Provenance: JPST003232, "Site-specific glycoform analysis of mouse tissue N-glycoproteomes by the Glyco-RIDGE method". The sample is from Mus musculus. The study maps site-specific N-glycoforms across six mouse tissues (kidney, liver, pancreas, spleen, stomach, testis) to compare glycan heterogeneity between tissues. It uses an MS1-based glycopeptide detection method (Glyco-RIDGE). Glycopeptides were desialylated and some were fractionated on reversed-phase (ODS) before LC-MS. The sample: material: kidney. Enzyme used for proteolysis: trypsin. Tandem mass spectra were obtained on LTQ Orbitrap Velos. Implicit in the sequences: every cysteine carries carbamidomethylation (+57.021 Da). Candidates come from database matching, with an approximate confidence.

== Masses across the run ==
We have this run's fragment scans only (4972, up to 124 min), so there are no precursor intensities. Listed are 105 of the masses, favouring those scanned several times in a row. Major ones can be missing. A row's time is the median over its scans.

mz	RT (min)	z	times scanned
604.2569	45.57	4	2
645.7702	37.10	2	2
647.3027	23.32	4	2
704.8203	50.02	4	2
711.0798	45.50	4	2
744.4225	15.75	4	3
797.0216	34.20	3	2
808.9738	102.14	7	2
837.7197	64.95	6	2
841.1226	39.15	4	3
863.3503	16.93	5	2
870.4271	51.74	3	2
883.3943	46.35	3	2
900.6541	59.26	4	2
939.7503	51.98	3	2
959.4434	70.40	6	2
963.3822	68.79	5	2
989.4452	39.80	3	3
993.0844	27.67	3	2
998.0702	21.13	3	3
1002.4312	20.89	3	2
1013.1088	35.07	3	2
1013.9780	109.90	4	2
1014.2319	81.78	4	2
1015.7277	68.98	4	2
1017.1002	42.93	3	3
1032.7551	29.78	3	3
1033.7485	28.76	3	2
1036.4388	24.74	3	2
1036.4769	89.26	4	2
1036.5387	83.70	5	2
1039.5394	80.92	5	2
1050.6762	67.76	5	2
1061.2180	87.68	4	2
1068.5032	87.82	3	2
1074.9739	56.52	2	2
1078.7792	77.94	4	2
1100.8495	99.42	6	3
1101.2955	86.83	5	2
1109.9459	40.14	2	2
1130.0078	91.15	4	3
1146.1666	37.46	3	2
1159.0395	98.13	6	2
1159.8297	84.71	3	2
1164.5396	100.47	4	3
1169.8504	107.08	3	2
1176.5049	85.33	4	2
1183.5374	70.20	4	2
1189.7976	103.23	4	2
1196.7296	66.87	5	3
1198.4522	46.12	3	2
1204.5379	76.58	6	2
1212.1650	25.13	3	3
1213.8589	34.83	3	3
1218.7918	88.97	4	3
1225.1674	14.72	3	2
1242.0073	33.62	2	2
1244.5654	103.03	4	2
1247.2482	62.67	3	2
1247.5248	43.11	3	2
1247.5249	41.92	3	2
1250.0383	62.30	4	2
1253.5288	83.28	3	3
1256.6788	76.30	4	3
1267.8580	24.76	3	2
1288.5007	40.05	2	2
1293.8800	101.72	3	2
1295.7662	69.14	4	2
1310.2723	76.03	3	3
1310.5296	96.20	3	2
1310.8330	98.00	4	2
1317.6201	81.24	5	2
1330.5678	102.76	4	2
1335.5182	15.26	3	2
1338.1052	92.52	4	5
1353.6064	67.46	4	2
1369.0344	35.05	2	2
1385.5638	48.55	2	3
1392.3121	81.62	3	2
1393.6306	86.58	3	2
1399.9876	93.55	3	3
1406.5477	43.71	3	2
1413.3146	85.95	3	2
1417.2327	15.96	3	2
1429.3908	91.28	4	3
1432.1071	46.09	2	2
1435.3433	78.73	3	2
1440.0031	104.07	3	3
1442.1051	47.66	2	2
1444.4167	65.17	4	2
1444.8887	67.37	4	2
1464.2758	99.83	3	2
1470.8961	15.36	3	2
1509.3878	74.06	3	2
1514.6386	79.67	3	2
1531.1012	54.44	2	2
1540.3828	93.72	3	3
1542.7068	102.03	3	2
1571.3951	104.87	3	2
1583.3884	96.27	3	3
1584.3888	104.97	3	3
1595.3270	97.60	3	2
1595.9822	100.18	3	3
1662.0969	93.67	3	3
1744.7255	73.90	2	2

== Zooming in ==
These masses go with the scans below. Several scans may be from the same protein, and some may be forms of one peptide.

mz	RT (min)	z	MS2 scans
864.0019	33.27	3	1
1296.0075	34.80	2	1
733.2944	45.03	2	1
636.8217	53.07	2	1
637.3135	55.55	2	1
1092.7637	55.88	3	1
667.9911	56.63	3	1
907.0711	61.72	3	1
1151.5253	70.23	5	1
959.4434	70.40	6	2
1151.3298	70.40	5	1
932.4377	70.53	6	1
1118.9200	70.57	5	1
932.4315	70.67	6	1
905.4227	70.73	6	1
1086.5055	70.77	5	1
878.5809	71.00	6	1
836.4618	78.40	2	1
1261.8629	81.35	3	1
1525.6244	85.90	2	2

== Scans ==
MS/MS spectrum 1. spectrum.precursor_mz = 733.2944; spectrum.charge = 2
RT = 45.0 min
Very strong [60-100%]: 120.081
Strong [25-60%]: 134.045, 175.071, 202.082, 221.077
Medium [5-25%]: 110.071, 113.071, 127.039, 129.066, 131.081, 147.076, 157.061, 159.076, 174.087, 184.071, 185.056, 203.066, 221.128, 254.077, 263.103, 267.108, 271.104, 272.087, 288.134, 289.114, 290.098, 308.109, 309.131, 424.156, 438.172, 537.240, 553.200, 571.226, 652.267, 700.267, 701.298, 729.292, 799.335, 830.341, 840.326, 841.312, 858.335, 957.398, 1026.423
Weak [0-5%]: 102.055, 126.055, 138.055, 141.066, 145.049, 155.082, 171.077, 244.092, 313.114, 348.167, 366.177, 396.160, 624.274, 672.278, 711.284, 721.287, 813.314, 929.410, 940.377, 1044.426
Call: GTFDGNHEVSNSSD (confidence 99%)
Peak assignments: 120.081 -> imm F, 221.077 -> y2, 175.071 -> internal SS, 202.082 -> internal SN, 134.045 -> y1, 131.081 -> a2, 110.071 -> imm H, 858.335 -> b8, 438.172 -> internal GNHE, 159.076 -> b2, 147.076 -> internal SS-CO, 157.061 -> internal SS-H2O, 729.292 -> b7, 203.066 -> y2-H2O, 267.108 -> internal HE, 957.398 -> b9, 263.103 -> internal FD, 271.104 -> internal SNS-H2O, 701.298 -> a7, 288.134 -> b3-H2O, 830.341 -> a8, 290.098 -> y3-H2O, 840.326 -> b8-H2O, 424.156 -> internal DGNH, 841.312 -> b8-NH3, 309.131 -> internal GNH, 289.114 -> internal SNS, 174.087 -> internal SN-CO, 308.109 -> y3, 1026.423 -> b10-H2O, 184.071 -> internal SN-H2O, 571.226 -> b11-NH3²⁺, 366.177 -> internal HEV, 348.167 -> internal HEV-H2O, 141.066 -> b2-H2O, 102.055 -> imm E, 711.284 -> b7-H2O, 940.377 -> b9-NH3, 929.410 -> a9

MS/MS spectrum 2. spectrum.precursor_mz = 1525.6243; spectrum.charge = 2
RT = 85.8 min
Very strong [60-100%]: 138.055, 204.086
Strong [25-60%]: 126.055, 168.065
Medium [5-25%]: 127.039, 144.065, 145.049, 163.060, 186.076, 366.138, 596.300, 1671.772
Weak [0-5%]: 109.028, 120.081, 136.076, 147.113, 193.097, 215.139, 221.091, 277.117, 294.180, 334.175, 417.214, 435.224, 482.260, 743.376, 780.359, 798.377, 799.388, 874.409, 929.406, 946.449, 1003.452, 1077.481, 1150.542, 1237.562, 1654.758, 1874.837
Call: GYLTSFEMFN[+1378.4757]STFK (confidence 90%)
Peak assignments: 138.055 -> ox HexNAc fragment, 204.086 -> ox HexNAc, 168.065 -> ox HexNAc-2H2O, 186.076 -> ox HexNAc-H2O, 144.065 -> ox HexNAc fragment, 1671.772 -> Y0, 596.300 -> y5, 366.138 -> ox HexHexNAc, 193.097 -> a2, 482.260 -> y4, 221.091 -> b2, 743.376 -> y6, 874.409 -> y7, 136.076 -> imm Y, 120.081 -> imm F, 294.180 -> y2, 334.175 -> b3, 1874.837 -> Y1, 1003.452 -> y8, 798.377 -> b7, 435.224 -> b4, 147.113 -> y1, 1237.562 -> y10, 277.117 -> internal FE, 929.406 -> b8, 417.214 -> b4-H2O, 780.359 -> b7-H2O, 215.139 -> internal LT

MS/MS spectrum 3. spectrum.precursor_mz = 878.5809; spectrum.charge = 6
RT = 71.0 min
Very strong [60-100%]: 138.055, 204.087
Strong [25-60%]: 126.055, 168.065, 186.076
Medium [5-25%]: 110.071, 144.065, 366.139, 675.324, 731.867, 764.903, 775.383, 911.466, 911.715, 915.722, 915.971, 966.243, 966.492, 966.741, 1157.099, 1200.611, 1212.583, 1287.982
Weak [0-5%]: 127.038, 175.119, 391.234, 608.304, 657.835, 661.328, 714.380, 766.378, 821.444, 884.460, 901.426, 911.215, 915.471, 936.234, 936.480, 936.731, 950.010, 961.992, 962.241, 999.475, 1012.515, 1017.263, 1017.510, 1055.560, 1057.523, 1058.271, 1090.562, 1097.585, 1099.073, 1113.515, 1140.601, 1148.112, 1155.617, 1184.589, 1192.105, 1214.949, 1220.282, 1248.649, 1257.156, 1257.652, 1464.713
Call: IRDQELEDNVHISPN[+1606.5867]GSIITIVGTRPSNHGAYR via the M+1 peak (confidence 90%)
Peak assignments: 138.055 -> ox HexNAc fragment, 204.087 -> ox HexNAc, 168.065 -> ox HexNAc-2H2O, 186.076 -> ox HexNAc-H2O, 966.492 -> Y1⁴⁺+i, 966.741 -> Y1⁴⁺+2i, 675.324 -> b11²⁺, 366.139 -> ox HexHexNAc, 110.071 -> imm H, 1212.583 -> b10, 915.722 -> Y0⁴⁺+i, 144.065 -> ox HexNAc fragment, 966.243 -> Y1⁴⁺, 915.971 -> Y0⁴⁺+2i, 775.383 -> b13²⁺, 764.903 -> y14²⁺, 731.867 -> b12²⁺, 1287.982 -> Y1³⁺, 999.475 -> b8, 821.444 -> y15²⁺, 915.471 -> Y0⁴⁺, 657.835 -> y12²⁺, 1099.073 -> y21²⁺, 1113.515 -> b9, 1055.560 -> y20²⁺, 1184.589 -> a10, 714.380 -> y13²⁺, 175.119 -> y1, 608.304 -> y11²⁺, 901.426 -> y8, 950.010 -> y18²⁺, 1090.562 -> y21-NH3²⁺, 1220.282 -> Y0³⁺, 766.378 -> b13-H2O²⁺, 1057.523 -> y9, 1155.617 -> y22²⁺

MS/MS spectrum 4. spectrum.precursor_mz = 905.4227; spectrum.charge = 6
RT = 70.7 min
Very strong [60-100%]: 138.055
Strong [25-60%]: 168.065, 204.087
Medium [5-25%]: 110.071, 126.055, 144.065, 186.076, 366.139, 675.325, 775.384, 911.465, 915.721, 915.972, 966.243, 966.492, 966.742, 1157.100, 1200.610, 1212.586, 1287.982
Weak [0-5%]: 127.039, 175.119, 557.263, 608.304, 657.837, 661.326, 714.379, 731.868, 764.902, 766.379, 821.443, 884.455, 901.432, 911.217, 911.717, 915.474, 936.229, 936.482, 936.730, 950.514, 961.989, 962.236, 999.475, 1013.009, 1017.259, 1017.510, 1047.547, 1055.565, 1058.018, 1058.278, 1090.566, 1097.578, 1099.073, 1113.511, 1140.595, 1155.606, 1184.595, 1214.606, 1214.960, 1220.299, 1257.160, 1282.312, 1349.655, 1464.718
Call: IRDQELEDNVHISPNGSIITIVGTRPSNHGAYR carrying about 1769 Da of N-glycan of unsettled composition (confidence 90%)
Peak assignments: 138.055 -> ox HexNAc fragment, 204.087 -> ox HexNAc, 168.065 -> ox HexNAc-2H2O, 366.139 -> ox HexHexNAc, 186.076 -> ox HexNAc-H2O, 966.742 -> Y1⁴⁺+2i, 966.492 -> Y1⁴⁺+i, 675.325 -> b11²⁺, 110.071 -> imm H, 915.972 -> Y0⁴⁺+2i, 1212.586 -> b10, 966.243 -> Y1⁴⁺, 775.384 -> b13²⁺, 915.721 -> Y0⁴⁺+i, 1287.982 -> Y1³⁺, 144.065 -> ox HexNAc fragment, 764.902 -> y14²⁺, 731.868 -> b12²⁺, 999.475 -> b8, 915.474 -> Y0⁴⁺, 657.837 -> y12²⁺, 821.443 -> y15²⁺, 1113.511 -> b9, 1099.073 -> y21²⁺, 1055.565 -> y20²⁺, 1184.595 -> a10, 884.455 -> b7, 175.119 -> y1, 714.379 -> y13²⁺, 766.379 -> b13-H2O²⁺, 901.432 -> y8, 608.304 -> y11²⁺, 1220.299 -> Y0³⁺, 1090.566 -> y21-NH3²⁺, 557.263 -> b9²⁺, 1349.655 -> b11

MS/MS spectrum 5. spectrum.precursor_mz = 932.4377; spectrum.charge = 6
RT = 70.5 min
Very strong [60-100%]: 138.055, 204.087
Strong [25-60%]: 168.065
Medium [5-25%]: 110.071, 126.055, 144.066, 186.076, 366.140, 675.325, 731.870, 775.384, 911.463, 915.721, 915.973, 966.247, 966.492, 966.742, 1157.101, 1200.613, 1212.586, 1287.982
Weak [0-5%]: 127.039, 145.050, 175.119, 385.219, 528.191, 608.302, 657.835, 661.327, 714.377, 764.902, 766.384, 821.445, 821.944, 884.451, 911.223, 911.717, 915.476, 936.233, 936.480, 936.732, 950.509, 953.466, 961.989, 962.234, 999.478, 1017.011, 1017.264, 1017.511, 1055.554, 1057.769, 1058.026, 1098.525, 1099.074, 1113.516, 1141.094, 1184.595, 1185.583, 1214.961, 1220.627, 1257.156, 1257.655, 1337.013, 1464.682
Call: IRDQELEDNVHISPNGSIITIVGTRPSNHGAYR plus an N-glycan near 1931 Da; its composition is open (confidence 90%)
Peak assignments: 138.055 -> ox HexNAc fragment, 204.087 -> ox HexNAc, 168.065 -> ox HexNAc-2H2O, 966.742 -> Y1⁴⁺+2i, 186.076 -> ox HexNAc-H2O, 966.492 -> Y1⁴⁺+i, 366.140 -> ox HexHexNAc, 675.325 -> b11²⁺, 110.071 -> imm H, 966.247 -> Y1⁴⁺, 1287.982 -> Y1³⁺, 915.721 -> Y0⁴⁺+i, 1212.586 -> b10, 915.973 -> Y0⁴⁺+2i, 144.066 -> ox HexNAc fragment, 775.384 -> b13²⁺, 731.870 -> b12²⁺, 528.191 -> ox Hex2HexNAc, 915.476 -> Y0⁴⁺, 764.902 -> y14²⁺, 1017.511 -> Y2⁴⁺+2i, 999.478 -> b8, 1099.074 -> y21²⁺, 1017.264 -> Y2⁴⁺+i, 657.835 -> y12²⁺, 821.944 -> y15²⁺+i, 1113.516 -> b9, 175.119 -> y1, 1184.595 -> a10, 821.445 -> y15²⁺, 608.302 -> y11²⁺, 884.451 -> b7, 1055.554 -> y20²⁺, 714.377 -> y13²⁺, 766.384 -> b13-H2O²⁺, 1017.011 -> Y2⁴⁺, 385.219 -> b3

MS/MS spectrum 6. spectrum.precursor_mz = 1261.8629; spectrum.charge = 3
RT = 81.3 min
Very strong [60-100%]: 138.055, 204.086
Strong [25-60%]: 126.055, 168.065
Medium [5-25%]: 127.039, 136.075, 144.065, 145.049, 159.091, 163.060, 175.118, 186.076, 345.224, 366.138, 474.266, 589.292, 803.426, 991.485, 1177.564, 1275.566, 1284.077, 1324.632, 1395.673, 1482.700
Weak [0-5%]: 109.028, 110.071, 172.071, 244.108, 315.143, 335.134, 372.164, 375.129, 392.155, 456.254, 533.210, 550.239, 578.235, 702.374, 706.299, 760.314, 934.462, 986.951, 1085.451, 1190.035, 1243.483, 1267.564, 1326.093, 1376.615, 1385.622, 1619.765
Call: GNYGWQAGN[+1216.4229]HSAFWGMTLDEGIR (confidence 90%)
Peak assignments: 138.055 -> ox HexNAc fragment, 204.086 -> ox HexNAc, 168.065 -> ox HexNAc-2H2O, 474.266 -> y4, 186.076 -> ox HexNAc-H2O, 991.485 -> y9, 1177.564 -> y10, 345.224 -> y3, 175.118 -> y1, 1324.632 -> y11, 1482.700 -> y13, 144.065 -> ox HexNAc fragment, 1284.077 -> Y0²⁺, 159.091 -> imm W, 803.426 -> y7, 366.138 -> ox HexHexNAc, 136.075 -> imm Y, 589.292 -> y5, 1395.673 -> y12, 1385.622 -> Y1²⁺, 702.374 -> y6, 1619.765 -> y14, 578.235 -> b5, 550.239 -> a5, 392.155 -> b4, 172.071 -> b2, 934.462 -> y8, 375.129 -> b4-NH3, 335.134 -> b3, 110.071 -> imm H, 706.299 -> b6, 1085.451 -> b10, 986.951 -> y18-NH3²⁺, 372.164 -> internal GWQ, 244.108 -> internal GW, 1190.035 -> y21-NH3²⁺, 315.143 -> internal WQ, 456.254 -> y4-H2O

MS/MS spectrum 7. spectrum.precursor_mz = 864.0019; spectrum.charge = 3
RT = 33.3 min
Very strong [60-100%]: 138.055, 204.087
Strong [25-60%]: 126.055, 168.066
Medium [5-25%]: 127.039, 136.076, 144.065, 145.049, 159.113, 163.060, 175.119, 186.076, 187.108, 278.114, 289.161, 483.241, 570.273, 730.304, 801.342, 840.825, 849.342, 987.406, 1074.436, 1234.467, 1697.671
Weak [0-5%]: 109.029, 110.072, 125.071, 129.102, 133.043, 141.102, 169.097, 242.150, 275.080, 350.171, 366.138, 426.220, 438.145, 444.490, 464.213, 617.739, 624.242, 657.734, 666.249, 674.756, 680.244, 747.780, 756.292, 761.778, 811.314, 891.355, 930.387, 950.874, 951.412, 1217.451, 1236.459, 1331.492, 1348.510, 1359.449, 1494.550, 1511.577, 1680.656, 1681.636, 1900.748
Call: SVYN[+892.3172]CSGEACSGHNR (confidence 90%)
Peak assignments: 138.055 -> ox HexNAc fragment, 204.087 -> ox HexNAc, 168.066 -> ox HexNAc-2H2O, 186.076 -> ox HexNAc-H2O, 136.076 -> imm Y, 159.113 -> a2, 1074.436 -> y10, 801.342 -> y7, 987.406 -> y9, 730.304 -> y6, 1234.467 -> y11, 144.065 -> ox HexNAc fragment, 187.108 -> b2, 570.273 -> y5, 289.161 -> y2, 1697.671 -> Y0, 483.241 -> y4, 849.342 -> Y0²⁺, 278.114 -> internal YN, 175.119 -> y1, 366.138 -> ox HexHexNAc, 756.292 -> y13²⁺, 747.780 -> y13-NH3²⁺, 1348.510 -> y12, 930.387 -> y8, 1900.748 -> Y1, 674.756 -> y12²⁺, 426.220 -> y3, 624.242 -> b5, 350.171 -> b3, 617.739 -> y11²⁺, 1511.577 -> y13, 464.213 -> b4, 438.145 -> internal YNC, 275.080 -> internal NC, 950.874 -> Y1²⁺, 133.043 -> imm C(cam), 666.249 -> y12-NH3²⁺, 1217.451 -> y11-NH3, 169.097 -> b2-H2O, 1494.550 -> y13-NH3, 1331.492 -> y12-NH3, 110.072 -> imm H

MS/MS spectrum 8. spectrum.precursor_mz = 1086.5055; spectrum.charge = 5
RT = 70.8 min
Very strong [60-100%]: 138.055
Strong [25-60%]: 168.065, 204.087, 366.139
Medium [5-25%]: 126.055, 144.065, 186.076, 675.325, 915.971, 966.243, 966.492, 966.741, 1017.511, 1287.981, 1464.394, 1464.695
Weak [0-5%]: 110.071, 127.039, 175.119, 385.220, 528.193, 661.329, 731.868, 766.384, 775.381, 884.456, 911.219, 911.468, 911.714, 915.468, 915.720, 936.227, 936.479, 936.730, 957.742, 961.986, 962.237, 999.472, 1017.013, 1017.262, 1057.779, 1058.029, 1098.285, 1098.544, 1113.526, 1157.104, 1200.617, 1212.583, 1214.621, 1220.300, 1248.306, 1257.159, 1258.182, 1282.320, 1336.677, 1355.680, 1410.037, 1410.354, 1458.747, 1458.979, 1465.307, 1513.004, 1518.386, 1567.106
Call: IRDQELEDNVHISPN[+1768.6395]GSIITIVGTRPSNHGAYR via the M+1 peak (confidence 90%)
Peak assignments: 138.055 -> ox HexNAc fragment, 204.087 -> ox HexNAc, 168.065 -> ox HexNAc-2H2O, 366.139 -> ox HexHexNAc, 966.741 -> Y1⁴⁺+2i, 186.076 -> ox HexNAc-H2O, 966.492 -> Y1⁴⁺+i, 1287.981 -> Y1³⁺, 966.243 -> Y1⁴⁺, 675.325 -> b11²⁺, 915.971 -> Y0⁴⁺+2i, 144.065 -> ox HexNAc fragment, 1017.511 -> Y2⁴⁺+2i, 915.720 -> Y0⁴⁺+i, 110.071 -> imm H, 731.868 -> b12²⁺, 775.381 -> b13²⁺, 999.472 -> b8, 915.468 -> Y0⁴⁺, 1017.262 -> Y2⁴⁺+i, 1212.583 -> b10, 1336.677 -> Y1+Fuc³⁺, 1017.013 -> Y2⁴⁺, 884.456 -> b7, 528.193 -> ox Hex2HexNAc, 385.220 -> b3, 1113.526 -> b9, 1220.300 -> Y0³⁺, 175.119 -> y1, 1355.680 -> Y2³⁺, 766.384 -> b13-H2O²⁺

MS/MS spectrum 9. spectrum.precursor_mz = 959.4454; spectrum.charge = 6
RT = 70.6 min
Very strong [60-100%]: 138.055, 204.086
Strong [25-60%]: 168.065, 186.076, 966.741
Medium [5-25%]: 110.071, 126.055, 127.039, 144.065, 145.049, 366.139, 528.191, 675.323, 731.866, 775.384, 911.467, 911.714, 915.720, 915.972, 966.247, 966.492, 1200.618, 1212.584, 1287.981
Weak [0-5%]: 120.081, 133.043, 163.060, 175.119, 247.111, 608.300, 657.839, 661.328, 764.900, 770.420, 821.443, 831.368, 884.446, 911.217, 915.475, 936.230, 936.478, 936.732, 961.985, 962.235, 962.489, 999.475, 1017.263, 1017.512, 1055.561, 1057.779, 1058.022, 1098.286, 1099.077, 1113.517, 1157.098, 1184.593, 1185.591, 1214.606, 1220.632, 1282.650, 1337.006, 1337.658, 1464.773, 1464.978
Call: IRDQELEDNVHISPNGSIITIVGTRPSNHGAYR, glycosylated (about 2093 Da of glycan, composition uncertain) (confidence 90%)
Peak assignments: 138.055 -> ox HexNAc fragment, 204.086 -> ox HexNAc, 168.065 -> ox HexNAc-2H2O, 186.076 -> ox HexNAc-H2O, 966.741 -> Y1⁴⁺+2i, 966.492 -> Y1⁴⁺+i, 675.323 -> b11²⁺, 366.139 -> ox HexHexNAc, 110.071 -> imm H, 966.247 -> Y1⁴⁺, 915.720 -> Y0⁴⁺+i, 915.972 -> Y0⁴⁺+2i, 528.191 -> ox Hex2HexNAc, 1212.584 -> b10, 1287.981 -> Y1³⁺, 144.065 -> ox HexNAc fragment, 775.384 -> b13²⁺, 731.866 -> b12²⁺, 764.900 -> y14²⁺, 915.475 -> Y0⁴⁺, 999.475 -> b8, 1055.561 -> y20²⁺, 657.839 -> y12²⁺, 175.119 -> y1, 1099.077 -> y21²⁺, 1113.517 -> b9, 608.300 -> y11²⁺, 821.443 -> y15²⁺, 1185.591 -> a10+i, 884.446 -> b7, 1184.593 -> a10

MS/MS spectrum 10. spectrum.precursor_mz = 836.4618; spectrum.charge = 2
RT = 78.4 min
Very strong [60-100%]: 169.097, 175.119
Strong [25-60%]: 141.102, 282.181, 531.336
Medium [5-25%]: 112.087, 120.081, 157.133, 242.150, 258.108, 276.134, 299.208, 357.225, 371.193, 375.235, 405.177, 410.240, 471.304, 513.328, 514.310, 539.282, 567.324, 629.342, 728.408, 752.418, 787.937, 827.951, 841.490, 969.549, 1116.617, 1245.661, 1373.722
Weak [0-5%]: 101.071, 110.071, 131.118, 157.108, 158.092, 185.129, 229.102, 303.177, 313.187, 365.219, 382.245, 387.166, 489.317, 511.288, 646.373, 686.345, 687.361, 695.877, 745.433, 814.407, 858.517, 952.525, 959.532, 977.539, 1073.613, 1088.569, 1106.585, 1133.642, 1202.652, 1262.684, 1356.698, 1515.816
Call: PALQEFQLVDLSRR (confidence 99%)
Peak assignments: 169.097 -> b2, 175.119 -> y1, 141.102 -> a2, 282.181 -> b3, 531.336 -> y4, 410.240 -> b4, 514.310 -> y4-NH3, 242.150 -> internal LQ, 539.282 -> b5, 1116.617 -> y9-NH3, 258.108 -> internal QE, 120.081 -> imm F, 405.177 -> internal QEF, 1245.661 -> y10-NH3, 112.087 -> imm R-NH3, 629.342 -> y5-NH3, 841.490 -> y7-NH3, 969.549 -> y8-NH3, 371.193 -> internal LQE, 276.134 -> internal FQ, 827.951 -> precursor-NH3²⁺, 752.418 -> y12²⁺, 567.324 -> y9²⁺, 728.408 -> y6-NH3, 1373.722 -> y11-NH3, 357.225 -> internal LSR, 513.328 -> y4-H2O, 787.937 -> y13²⁺, 157.133 -> internal AL-CO, 814.407 -> b7, 511.288 -> a5, 382.245 -> a4, 686.345 -> b6, 101.071 -> imm Q, 387.166 -> internal QEF-H2O, 313.187 -> internal ALQ, 687.361 -> y11-NH3²⁺, 858.517 -> y7, 158.092 -> y1-NH3, 1133.642 -> y9, 185.129 -> internal AL, 695.877 -> y11²⁺, 745.433 -> y6, 1262.684 -> y10, 157.108 -> y1-H2O

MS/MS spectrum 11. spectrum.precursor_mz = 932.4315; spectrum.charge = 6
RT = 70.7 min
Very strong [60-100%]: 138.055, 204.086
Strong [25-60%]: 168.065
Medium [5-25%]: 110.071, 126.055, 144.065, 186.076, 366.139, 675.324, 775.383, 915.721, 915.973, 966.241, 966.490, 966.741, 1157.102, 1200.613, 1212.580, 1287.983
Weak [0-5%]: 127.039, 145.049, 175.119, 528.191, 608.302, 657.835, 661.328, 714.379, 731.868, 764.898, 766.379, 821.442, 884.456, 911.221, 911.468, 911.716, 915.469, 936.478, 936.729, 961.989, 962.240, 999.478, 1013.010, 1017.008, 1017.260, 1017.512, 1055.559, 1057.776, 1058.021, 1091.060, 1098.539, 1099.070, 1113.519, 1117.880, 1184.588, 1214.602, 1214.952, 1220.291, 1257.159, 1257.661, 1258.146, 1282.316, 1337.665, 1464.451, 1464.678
Call: IRDQELEDNVHISPN[+1930.6923]GSIITIVGTRPSNHGAYR (confidence 90%)
Peak assignments: 138.055 -> ox HexNAc fragment, 204.086 -> ox HexNAc, 168.065 -> ox HexNAc-2H2O, 186.076 -> ox HexNAc-H2O, 366.139 -> ox HexHexNAc, 966.741 -> Y1⁴⁺+2i, 966.490 -> Y1⁴⁺+i, 675.324 -> b11²⁺, 110.071 -> imm H, 966.241 -> Y1⁴⁺, 915.721 -> Y0⁴⁺+i, 1287.983 -> Y1³⁺, 915.973 -> Y0⁴⁺+2i, 1212.580 -> b10, 775.383 -> b13²⁺, 144.065 -> ox HexNAc fragment, 731.868 -> b12²⁺, 528.191 -> ox Hex2HexNAc, 1017.260 -> Y2⁴⁺+i, 764.898 -> y14²⁺, 1017.512 -> Y2⁴⁺+2i, 915.469 -> Y0⁴⁺, 999.478 -> b8, 821.442 -> y15²⁺, 1099.070 -> y21²⁺, 657.835 -> y12²⁺, 1017.008 -> Y2⁴⁺, 608.302 -> y11²⁺, 175.119 -> y1, 1184.588 -> a10, 1113.519 -> b9, 714.379 -> y13²⁺, 1055.559 -> y20²⁺, 1220.291 -> Y0³⁺, 884.456 -> b7, 766.379 -> b13-H2O²⁺

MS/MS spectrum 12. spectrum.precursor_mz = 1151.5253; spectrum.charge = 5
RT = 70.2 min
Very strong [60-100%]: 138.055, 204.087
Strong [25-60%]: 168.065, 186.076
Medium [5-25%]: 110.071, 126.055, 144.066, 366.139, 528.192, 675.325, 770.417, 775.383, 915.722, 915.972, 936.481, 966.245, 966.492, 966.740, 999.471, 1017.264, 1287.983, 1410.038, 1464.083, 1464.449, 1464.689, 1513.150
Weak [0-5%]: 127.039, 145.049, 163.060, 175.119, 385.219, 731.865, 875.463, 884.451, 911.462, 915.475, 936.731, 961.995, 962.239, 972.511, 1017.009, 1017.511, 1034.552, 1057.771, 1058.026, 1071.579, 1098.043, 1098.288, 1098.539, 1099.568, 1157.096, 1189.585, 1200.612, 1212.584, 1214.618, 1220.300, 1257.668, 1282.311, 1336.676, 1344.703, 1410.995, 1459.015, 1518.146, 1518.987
Call: IRDQELEDNVHISPN[+2092.7452]GSIITIVGTRPSNHGAYR via the M+2 peak (confidence 90%)
Peak assignments: 138.055 -> ox HexNAc fragment, 204.087 -> ox HexNAc, 168.065 -> ox HexNAc-2H2O, 186.076 -> ox HexNAc-H2O, 966.492 -> Y1⁴⁺+i, 966.740 -> Y1⁴⁺+2i, 366.139 -> ox HexHexNAc, 1287.983 -> Y1³⁺, 110.071 -> imm H, 966.245 -> Y1⁴⁺, 528.192 -> ox Hex2HexNAc, 675.325 -> b11²⁺, 144.066 -> ox HexNAc fragment, 1017.264 -> Y2⁴⁺+i, 999.471 -> b8, 915.722 -> Y0⁴⁺+i, 775.383 -> b13²⁺, 915.972 -> Y0⁴⁺+2i, 1212.584 -> b10, 1098.539 -> Y4⁴⁺+2i, 1017.511 -> Y2⁴⁺+2i, 1336.676 -> Y1+Fuc³⁺, 731.865 -> b12²⁺, 1098.288 -> Y4⁴⁺+i, 915.475 -> Y0⁴⁺, 175.119 -> y1, 1220.300 -> Y0³⁺, 385.219 -> b3, 1098.043 -> Y4⁴⁺, 1017.009 -> Y2⁴⁺, 884.451 -> b7

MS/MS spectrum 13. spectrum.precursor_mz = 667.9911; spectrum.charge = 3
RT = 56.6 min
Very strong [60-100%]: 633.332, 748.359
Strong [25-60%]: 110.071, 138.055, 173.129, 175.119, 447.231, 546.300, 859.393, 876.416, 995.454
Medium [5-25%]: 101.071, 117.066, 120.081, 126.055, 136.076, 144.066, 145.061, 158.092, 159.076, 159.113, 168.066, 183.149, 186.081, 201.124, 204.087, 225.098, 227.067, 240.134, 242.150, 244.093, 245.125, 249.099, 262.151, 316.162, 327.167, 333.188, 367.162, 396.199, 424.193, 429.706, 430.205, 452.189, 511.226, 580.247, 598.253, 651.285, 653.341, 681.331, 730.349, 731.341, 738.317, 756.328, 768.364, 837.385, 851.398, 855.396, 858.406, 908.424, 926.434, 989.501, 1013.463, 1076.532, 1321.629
Call: GSISAQHSSASLQDSVNASR (confidence 99%)
Peak assignments: 748.359 -> y7, 633.332 -> y6, 447.231 -> y4, 876.416 -> y8, 110.071 -> imm H, 175.119 -> y1, 173.129 -> internal SI-CO, 859.393 -> y8-NH3, 995.454 -> b11-H2O, 546.300 -> y5, 430.205 -> y4-NH3, 240.134 -> b3-H2O, 333.188 -> y3, 101.071 -> imm Q, 201.124 -> internal SI, 1013.463 -> b11, 225.098 -> internal HS, 424.193 -> internal SAQH, 429.706 -> y8-H2O²⁺, 245.125 -> y2-NH3, 158.092 -> y1-NH3, 262.151 -> y2, 681.331 -> b7, 730.349 -> y7-H2O, 926.434 -> b10, 1321.629 -> y13, 244.093 -> internal QD, 768.364 -> b8, 858.406 -> y8-H2O, 908.424 -> b10-H2O, 989.501 -> y9, 1076.532 -> y10, 159.076 -> internal SA, 855.396 -> b9, 145.061 -> b2, 837.385 -> b9-H2O, 117.066 -> a2, 242.150 -> internal LQ, 653.341 -> a7, 327.167 -> b4-H2O, 316.162 -> y3-NH3

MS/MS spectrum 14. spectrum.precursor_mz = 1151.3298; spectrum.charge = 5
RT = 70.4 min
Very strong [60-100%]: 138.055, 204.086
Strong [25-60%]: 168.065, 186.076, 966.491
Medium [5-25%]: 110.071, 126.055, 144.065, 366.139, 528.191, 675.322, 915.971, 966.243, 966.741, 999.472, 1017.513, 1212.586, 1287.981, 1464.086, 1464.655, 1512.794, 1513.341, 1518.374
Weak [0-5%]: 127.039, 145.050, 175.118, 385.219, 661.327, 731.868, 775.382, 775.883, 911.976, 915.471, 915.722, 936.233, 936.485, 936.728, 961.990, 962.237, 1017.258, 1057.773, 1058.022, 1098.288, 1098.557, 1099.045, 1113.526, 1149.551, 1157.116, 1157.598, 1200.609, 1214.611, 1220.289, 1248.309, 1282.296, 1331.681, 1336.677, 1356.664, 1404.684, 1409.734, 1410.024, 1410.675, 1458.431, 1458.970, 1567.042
Call: IRDQELEDNVHISPN[+2092.7452]GSIITIVGTRPSNHGAYR via the M+1 peak (confidence 90%)
Peak assignments: 138.055 -> ox HexNAc fragment, 204.086 -> ox HexNAc, 168.065 -> ox HexNAc-2H2O, 966.491 -> Y1⁴⁺+i, 186.076 -> ox HexNAc-H2O, 966.741 -> Y1⁴⁺+2i, 366.139 -> ox HexHexNAc, 1287.981 -> Y1³⁺, 528.191 -> ox Hex2HexNAc, 966.243 -> Y1⁴⁺, 675.322 -> b11²⁺, 110.071 -> imm H, 144.065 -> ox HexNAc fragment, 999.472 -> b8, 915.971 -> Y0⁴⁺+2i, 1212.586 -> b10, 1336.677 -> Y1+Fuc³⁺, 731.868 -> b12²⁺, 775.883 -> b13²⁺+i, 915.722 -> Y0⁴⁺+i, 775.382 -> b13²⁺, 1409.734 -> y13-H2O, 1220.289 -> Y0³⁺, 915.471 -> Y0⁴⁺, 385.219 -> b3, 1113.526 -> b9, 175.118 -> y1

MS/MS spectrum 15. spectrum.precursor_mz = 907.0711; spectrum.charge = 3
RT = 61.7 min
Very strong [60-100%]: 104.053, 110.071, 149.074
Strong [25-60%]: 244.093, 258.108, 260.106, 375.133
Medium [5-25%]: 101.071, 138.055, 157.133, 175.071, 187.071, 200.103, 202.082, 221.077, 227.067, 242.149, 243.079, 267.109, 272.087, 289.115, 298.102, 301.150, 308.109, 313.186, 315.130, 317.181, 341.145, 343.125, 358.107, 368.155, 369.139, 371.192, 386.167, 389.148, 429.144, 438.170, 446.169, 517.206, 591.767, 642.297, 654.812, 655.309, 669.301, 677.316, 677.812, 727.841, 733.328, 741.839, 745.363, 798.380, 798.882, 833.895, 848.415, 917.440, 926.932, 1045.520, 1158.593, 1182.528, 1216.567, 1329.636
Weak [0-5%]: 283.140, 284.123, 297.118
Call: MQDAAIQATPARGTFDGNHEVSNSSD (confidence 60%)
Peak assignments: 104.053 -> imm M, 110.071 -> imm H, 375.133 -> b3, 258.108 -> internal DAA, 260.106 -> b2, 243.079 -> b2-NH3, 315.130 -> internal QDA, 386.167 -> internal QDAA, 446.169 -> b4, 358.107 -> b3-NH3, 371.192 -> internal DAAI, 517.206 -> b5, 301.150 -> internal QAT, 313.186 -> internal AIQ, 438.170 -> internal GNHE, 221.077 -> y2, 101.071 -> imm Q, 429.144 -> b4-NH3, 289.115 -> internal SNS, 308.109 -> y3, 283.140 -> internal QAT-H2O

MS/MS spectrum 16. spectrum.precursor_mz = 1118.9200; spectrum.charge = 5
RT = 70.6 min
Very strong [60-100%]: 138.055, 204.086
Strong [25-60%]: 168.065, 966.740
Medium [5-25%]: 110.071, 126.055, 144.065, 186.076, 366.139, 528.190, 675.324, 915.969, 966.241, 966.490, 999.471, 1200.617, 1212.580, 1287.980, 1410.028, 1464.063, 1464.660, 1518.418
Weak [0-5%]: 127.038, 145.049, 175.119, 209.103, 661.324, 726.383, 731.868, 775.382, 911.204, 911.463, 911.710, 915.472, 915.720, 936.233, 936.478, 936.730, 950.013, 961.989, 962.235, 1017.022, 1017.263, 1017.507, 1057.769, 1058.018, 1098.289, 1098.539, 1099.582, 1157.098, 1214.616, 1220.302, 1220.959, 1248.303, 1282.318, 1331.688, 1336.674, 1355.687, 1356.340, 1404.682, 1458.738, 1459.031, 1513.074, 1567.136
Call: IRDQELEDNVHISPN[+1930.6923]GSIITIVGTRPSNHGAYR via the M+1 peak (confidence 90%)
Peak assignments: 138.055 -> ox HexNAc fragment, 204.086 -> ox HexNAc, 168.065 -> ox HexNAc-2H2O, 966.740 -> Y1⁴⁺+2i, 366.139 -> ox HexHexNAc, 966.490 -> Y1⁴⁺+i, 186.076 -> ox HexNAc-H2O, 1287.980 -> Y1³⁺, 966.241 -> Y1⁴⁺, 675.324 -> b11²⁺, 110.071 -> imm H, 999.471 -> b8, 144.065 -> ox HexNAc fragment, 528.190 -> ox Hex2HexNAc, 915.969 -> Y0⁴⁺+2i, 1212.580 -> b10, 915.720 -> Y0⁴⁺+i, 775.382 -> b13²⁺, 1336.674 -> Y1+Fuc³⁺, 731.868 -> b12²⁺, 915.472 -> Y0⁴⁺, 1220.302 -> Y0³⁺, 1355.687 -> Y2³⁺, 175.119 -> y1, 950.013 -> y18²⁺

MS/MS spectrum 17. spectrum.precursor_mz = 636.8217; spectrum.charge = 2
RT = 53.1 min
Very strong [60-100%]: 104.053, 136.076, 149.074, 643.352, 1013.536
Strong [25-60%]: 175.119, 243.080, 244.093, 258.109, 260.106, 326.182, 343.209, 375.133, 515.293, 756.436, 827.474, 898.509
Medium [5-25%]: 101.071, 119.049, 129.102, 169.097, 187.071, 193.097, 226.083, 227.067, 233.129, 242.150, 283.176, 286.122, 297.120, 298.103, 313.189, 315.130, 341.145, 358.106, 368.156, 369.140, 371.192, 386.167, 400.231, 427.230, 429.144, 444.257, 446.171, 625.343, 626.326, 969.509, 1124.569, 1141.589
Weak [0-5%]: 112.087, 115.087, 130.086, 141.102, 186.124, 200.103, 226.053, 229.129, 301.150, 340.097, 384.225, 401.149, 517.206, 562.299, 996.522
Call: MQDAAIQATPAR (confidence 99%)
Peak assignments: 104.053 -> imm M, 1013.536 -> y10, 643.352 -> y6, 756.436 -> y7, 326.182 -> y3-NH3, 827.474 -> y8, 898.509 -> y9, 375.133 -> b3, 343.209 -> y3, 515.293 -> y5, 260.106 -> b2, 175.119 -> y1, 244.093 -> internal QD, 258.109 -> internal DAA, 243.080 -> b2-NH3, 444.257 -> y4, 315.130 -> internal QDA, 626.326 -> y6-NH3, 386.167 -> internal QDAA, 358.106 -> b3-NH3, 1124.569 -> y11-NH3, 446.171 -> b4, 187.071 -> internal DA, 242.150 -> internal IQ, 625.343 -> y6-H2O, 427.230 -> y4-NH3, 371.192 -> internal DAAI, 313.189 -> internal AIQ, 101.071 -> imm Q, 169.097 -> internal PA, 1141.589 -> y11, 429.144 -> b4-NH3, 384.225 -> internal AAIQ, 301.150 -> internal QAT, 200.103 -> internal QA, 141.102 -> internal PA-CO, 517.206 -> b5, 562.299 -> y11-H2O²⁺, 112.087 -> imm R-NH3, 229.129 -> y2-NH3

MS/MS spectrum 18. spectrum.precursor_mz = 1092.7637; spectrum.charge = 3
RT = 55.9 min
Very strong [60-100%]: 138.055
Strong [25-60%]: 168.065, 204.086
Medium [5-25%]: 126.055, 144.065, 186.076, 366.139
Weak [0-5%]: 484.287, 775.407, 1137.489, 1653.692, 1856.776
Call: LCN[+1622.5816]ECSDGSFHLSK (confidence 90%)
Peak assignments: 138.055 -> ox HexNAc fragment, 204.086 -> ox HexNAc, 168.065 -> ox HexNAc-2H2O, 186.076 -> ox HexNAc-H2O, 366.139 -> ox HexHexNAc, 144.065 -> ox HexNAc fragment, 775.407 -> y7, 1856.776 -> Y1, 1653.692 -> Y0, 484.287 -> y4, 1137.489 -> y10

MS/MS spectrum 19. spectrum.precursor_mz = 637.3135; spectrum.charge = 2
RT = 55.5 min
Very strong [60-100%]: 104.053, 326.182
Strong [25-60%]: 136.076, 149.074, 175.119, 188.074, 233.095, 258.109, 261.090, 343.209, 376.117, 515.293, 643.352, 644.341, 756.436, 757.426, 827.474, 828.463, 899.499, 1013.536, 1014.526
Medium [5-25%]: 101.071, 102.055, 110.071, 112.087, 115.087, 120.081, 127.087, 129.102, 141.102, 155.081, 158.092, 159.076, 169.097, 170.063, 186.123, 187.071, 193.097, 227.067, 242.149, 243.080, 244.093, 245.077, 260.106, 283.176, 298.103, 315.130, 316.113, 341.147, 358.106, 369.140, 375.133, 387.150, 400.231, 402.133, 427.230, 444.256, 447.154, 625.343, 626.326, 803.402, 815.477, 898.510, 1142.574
Compared with scan 17, this peptide measures about 0.98 Da heavier. The peaks in common include that scan's y3, y4, y5, y6, y7, y8, y9 and y10. Shifted by that mass: scan 17's b2 to 261.090, b3 to 376.117, b4 to 447.154, y11 to 1142.574.
Call: MQ[+0.9840]DAAIQATPAR (confidence 85%)
Peak assignments: 104.053 -> imm M, 326.182 -> y3-NH3, 643.352 -> y6, 515.293 -> y5, 175.119 -> y1, 756.436 -> y7, 376.117 -> b3, 233.095 -> a2, 343.209 -> y3, 258.109 -> internal DAA, 1013.536 -> y10, 827.474 -> y8, 261.090 -> b2, 444.256 -> y4, 898.510 -> y9, 187.071 -> internal DA, 626.326 -> y6-NH3, 243.080 -> b2-H2O, 316.113 -> internal Q[+0.9840]DA, 169.097 -> internal PA, 387.150 -> internal Q[+0.9840]DAA, 245.077 -> internal Q[+0.9840]D, 159.076 -> internal DA-CO, 1142.574 -> y11, 447.154 -> b4, 427.230 -> y4-NH3, 358.106 -> b3-H2O, 158.092 -> y1-NH3, 101.071 -> imm Q, 112.087 -> imm R-NH3, 242.149 -> internal IQ, 141.102 -> internal PA-CO, 625.343 -> y6-H2O

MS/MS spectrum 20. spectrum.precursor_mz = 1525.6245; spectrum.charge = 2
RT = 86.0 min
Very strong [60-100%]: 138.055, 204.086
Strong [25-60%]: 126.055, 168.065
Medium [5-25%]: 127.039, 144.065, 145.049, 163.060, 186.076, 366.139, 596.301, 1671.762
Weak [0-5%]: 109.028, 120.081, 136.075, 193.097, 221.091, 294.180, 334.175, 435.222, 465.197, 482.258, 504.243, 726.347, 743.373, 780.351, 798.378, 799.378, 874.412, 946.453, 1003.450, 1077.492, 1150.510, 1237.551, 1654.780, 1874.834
Call: GYLTSFEMFN[+1378.4757]STFK (confidence 90%)
Peak assignments: 138.055 -> ox HexNAc fragment, 204.086 -> ox HexNAc, 168.065 -> ox HexNAc-2H2O, 186.076 -> ox HexNAc-H2O, 144.065 -> ox HexNAc fragment, 1671.762 -> Y0, 596.301 -> y5, 366.139 -> ox HexHexNAc, 221.091 -> b2, 193.097 -> a2, 136.075 -> imm Y, 874.412 -> y7, 743.373 -> y6, 482.258 -> y4, 120.081 -> imm F, 334.175 -> b3, 1874.834 -> Y1, 1003.450 -> y8, 294.180 -> y2, 435.222 -> b4, 465.197 -> internal TSFE, 1237.551 -> y10, 504.243 -> b5-H2O, 780.351 -> b7-H2O, 1150.510 -> y9, 726.347 -> y12²⁺

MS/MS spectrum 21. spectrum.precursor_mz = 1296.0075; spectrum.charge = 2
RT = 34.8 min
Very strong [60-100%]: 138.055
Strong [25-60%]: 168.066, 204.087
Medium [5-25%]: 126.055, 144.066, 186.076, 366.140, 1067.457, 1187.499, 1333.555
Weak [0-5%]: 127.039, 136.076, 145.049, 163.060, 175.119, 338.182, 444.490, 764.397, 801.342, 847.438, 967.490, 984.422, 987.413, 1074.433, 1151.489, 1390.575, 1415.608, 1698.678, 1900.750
Call: no peptide assigned

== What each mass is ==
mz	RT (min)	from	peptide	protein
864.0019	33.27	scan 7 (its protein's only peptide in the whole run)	SVYN[+892.3172]CSGEACSGHNR	Naglu (rests on one peptide)
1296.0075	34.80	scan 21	unassigned	-
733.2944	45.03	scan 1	GTFDGNHEVSNSSD	Cobll1
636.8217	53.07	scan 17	MQDAAIQATPAR	Cobll1
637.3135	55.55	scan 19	MQ[+0.9840]DAAIQATPAR	Cobll1
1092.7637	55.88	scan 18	LCN[+1622.5816]ECSDGSFHLSK	Hspg2
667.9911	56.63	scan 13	GSISAQHSSASLQDSVNASR	Cobll1
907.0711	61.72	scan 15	MQDAAIQATPARGTFDGNHEVSNSSD (uncertain)	Cobll1, if the peptide is right
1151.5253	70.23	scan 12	IRDQELEDNVHISPN[+2092.7452]GSIITIVGTRPSNHGAYR via the M+2 peak	Hspg2
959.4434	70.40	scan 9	IRDQELEDNVHISPNGSIITIVGTRPSNHGAYR with an N-glycan of about 2093 Da, composition not settled	Hspg2
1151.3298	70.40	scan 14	IRDQELEDNVHISPN[+2092.7452]GSIITIVGTRPSNHGAYR via the M+1 peak	Hspg2
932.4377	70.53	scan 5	IRDQELEDNVHISPNGSIITIVGTRPSNHGAYR with an N-glycan of about 1931 Da, composition not settled	Hspg2
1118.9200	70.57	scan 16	IRDQELEDNVHISPN[+1930.6923]GSIITIVGTRPSNHGAYR via the M+1 peak	Hspg2
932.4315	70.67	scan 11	IRDQELEDNVHISPN[+1930.6923]GSIITIVGTRPSNHGAYR	Hspg2
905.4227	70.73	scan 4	IRDQELEDNVHISPNGSIITIVGTRPSNHGAYR plus an N-glycan near 1769 Da; its composition is open	Hspg2
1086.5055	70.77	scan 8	IRDQELEDNVHISPN[+1768.6395]GSIITIVGTRPSNHGAYR via the M+1 peak	Hspg2
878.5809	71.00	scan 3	IRDQELEDNVHISPN[+1606.5867]GSIITIVGTRPSNHGAYR via the M+1 peak	Hspg2
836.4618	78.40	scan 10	PALQEFQLVDLSRR	Hspg2
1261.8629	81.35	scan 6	GNYGWQAGN[+1216.4229]HSAFWGMTLDEGIR	Tinagl1
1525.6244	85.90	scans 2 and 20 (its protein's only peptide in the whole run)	GYLTSFEMFN[+1378.4757]STFK	Entpd5 (rests on one peptide)

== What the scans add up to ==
- Scans 1, 13, 17 and 19: 3 peptides of Cordon-bleu protein-like 1 (Cobll1, Q3UMF0). These scans cover residues 683-708 and 720-739 of its 1273 residues. Scan 15 may belong here too.
- Scans 3, 4, 5, 8, 9, 10, 11, 12, 14, 16 and 18: 3 peptides of Basement membrane-specific heparan sulfate proteoglycan core protein (Hspg2, E9PZ16). These scans cover residues 575-588, 902-915 and 3055-3087 of its 4383 residues.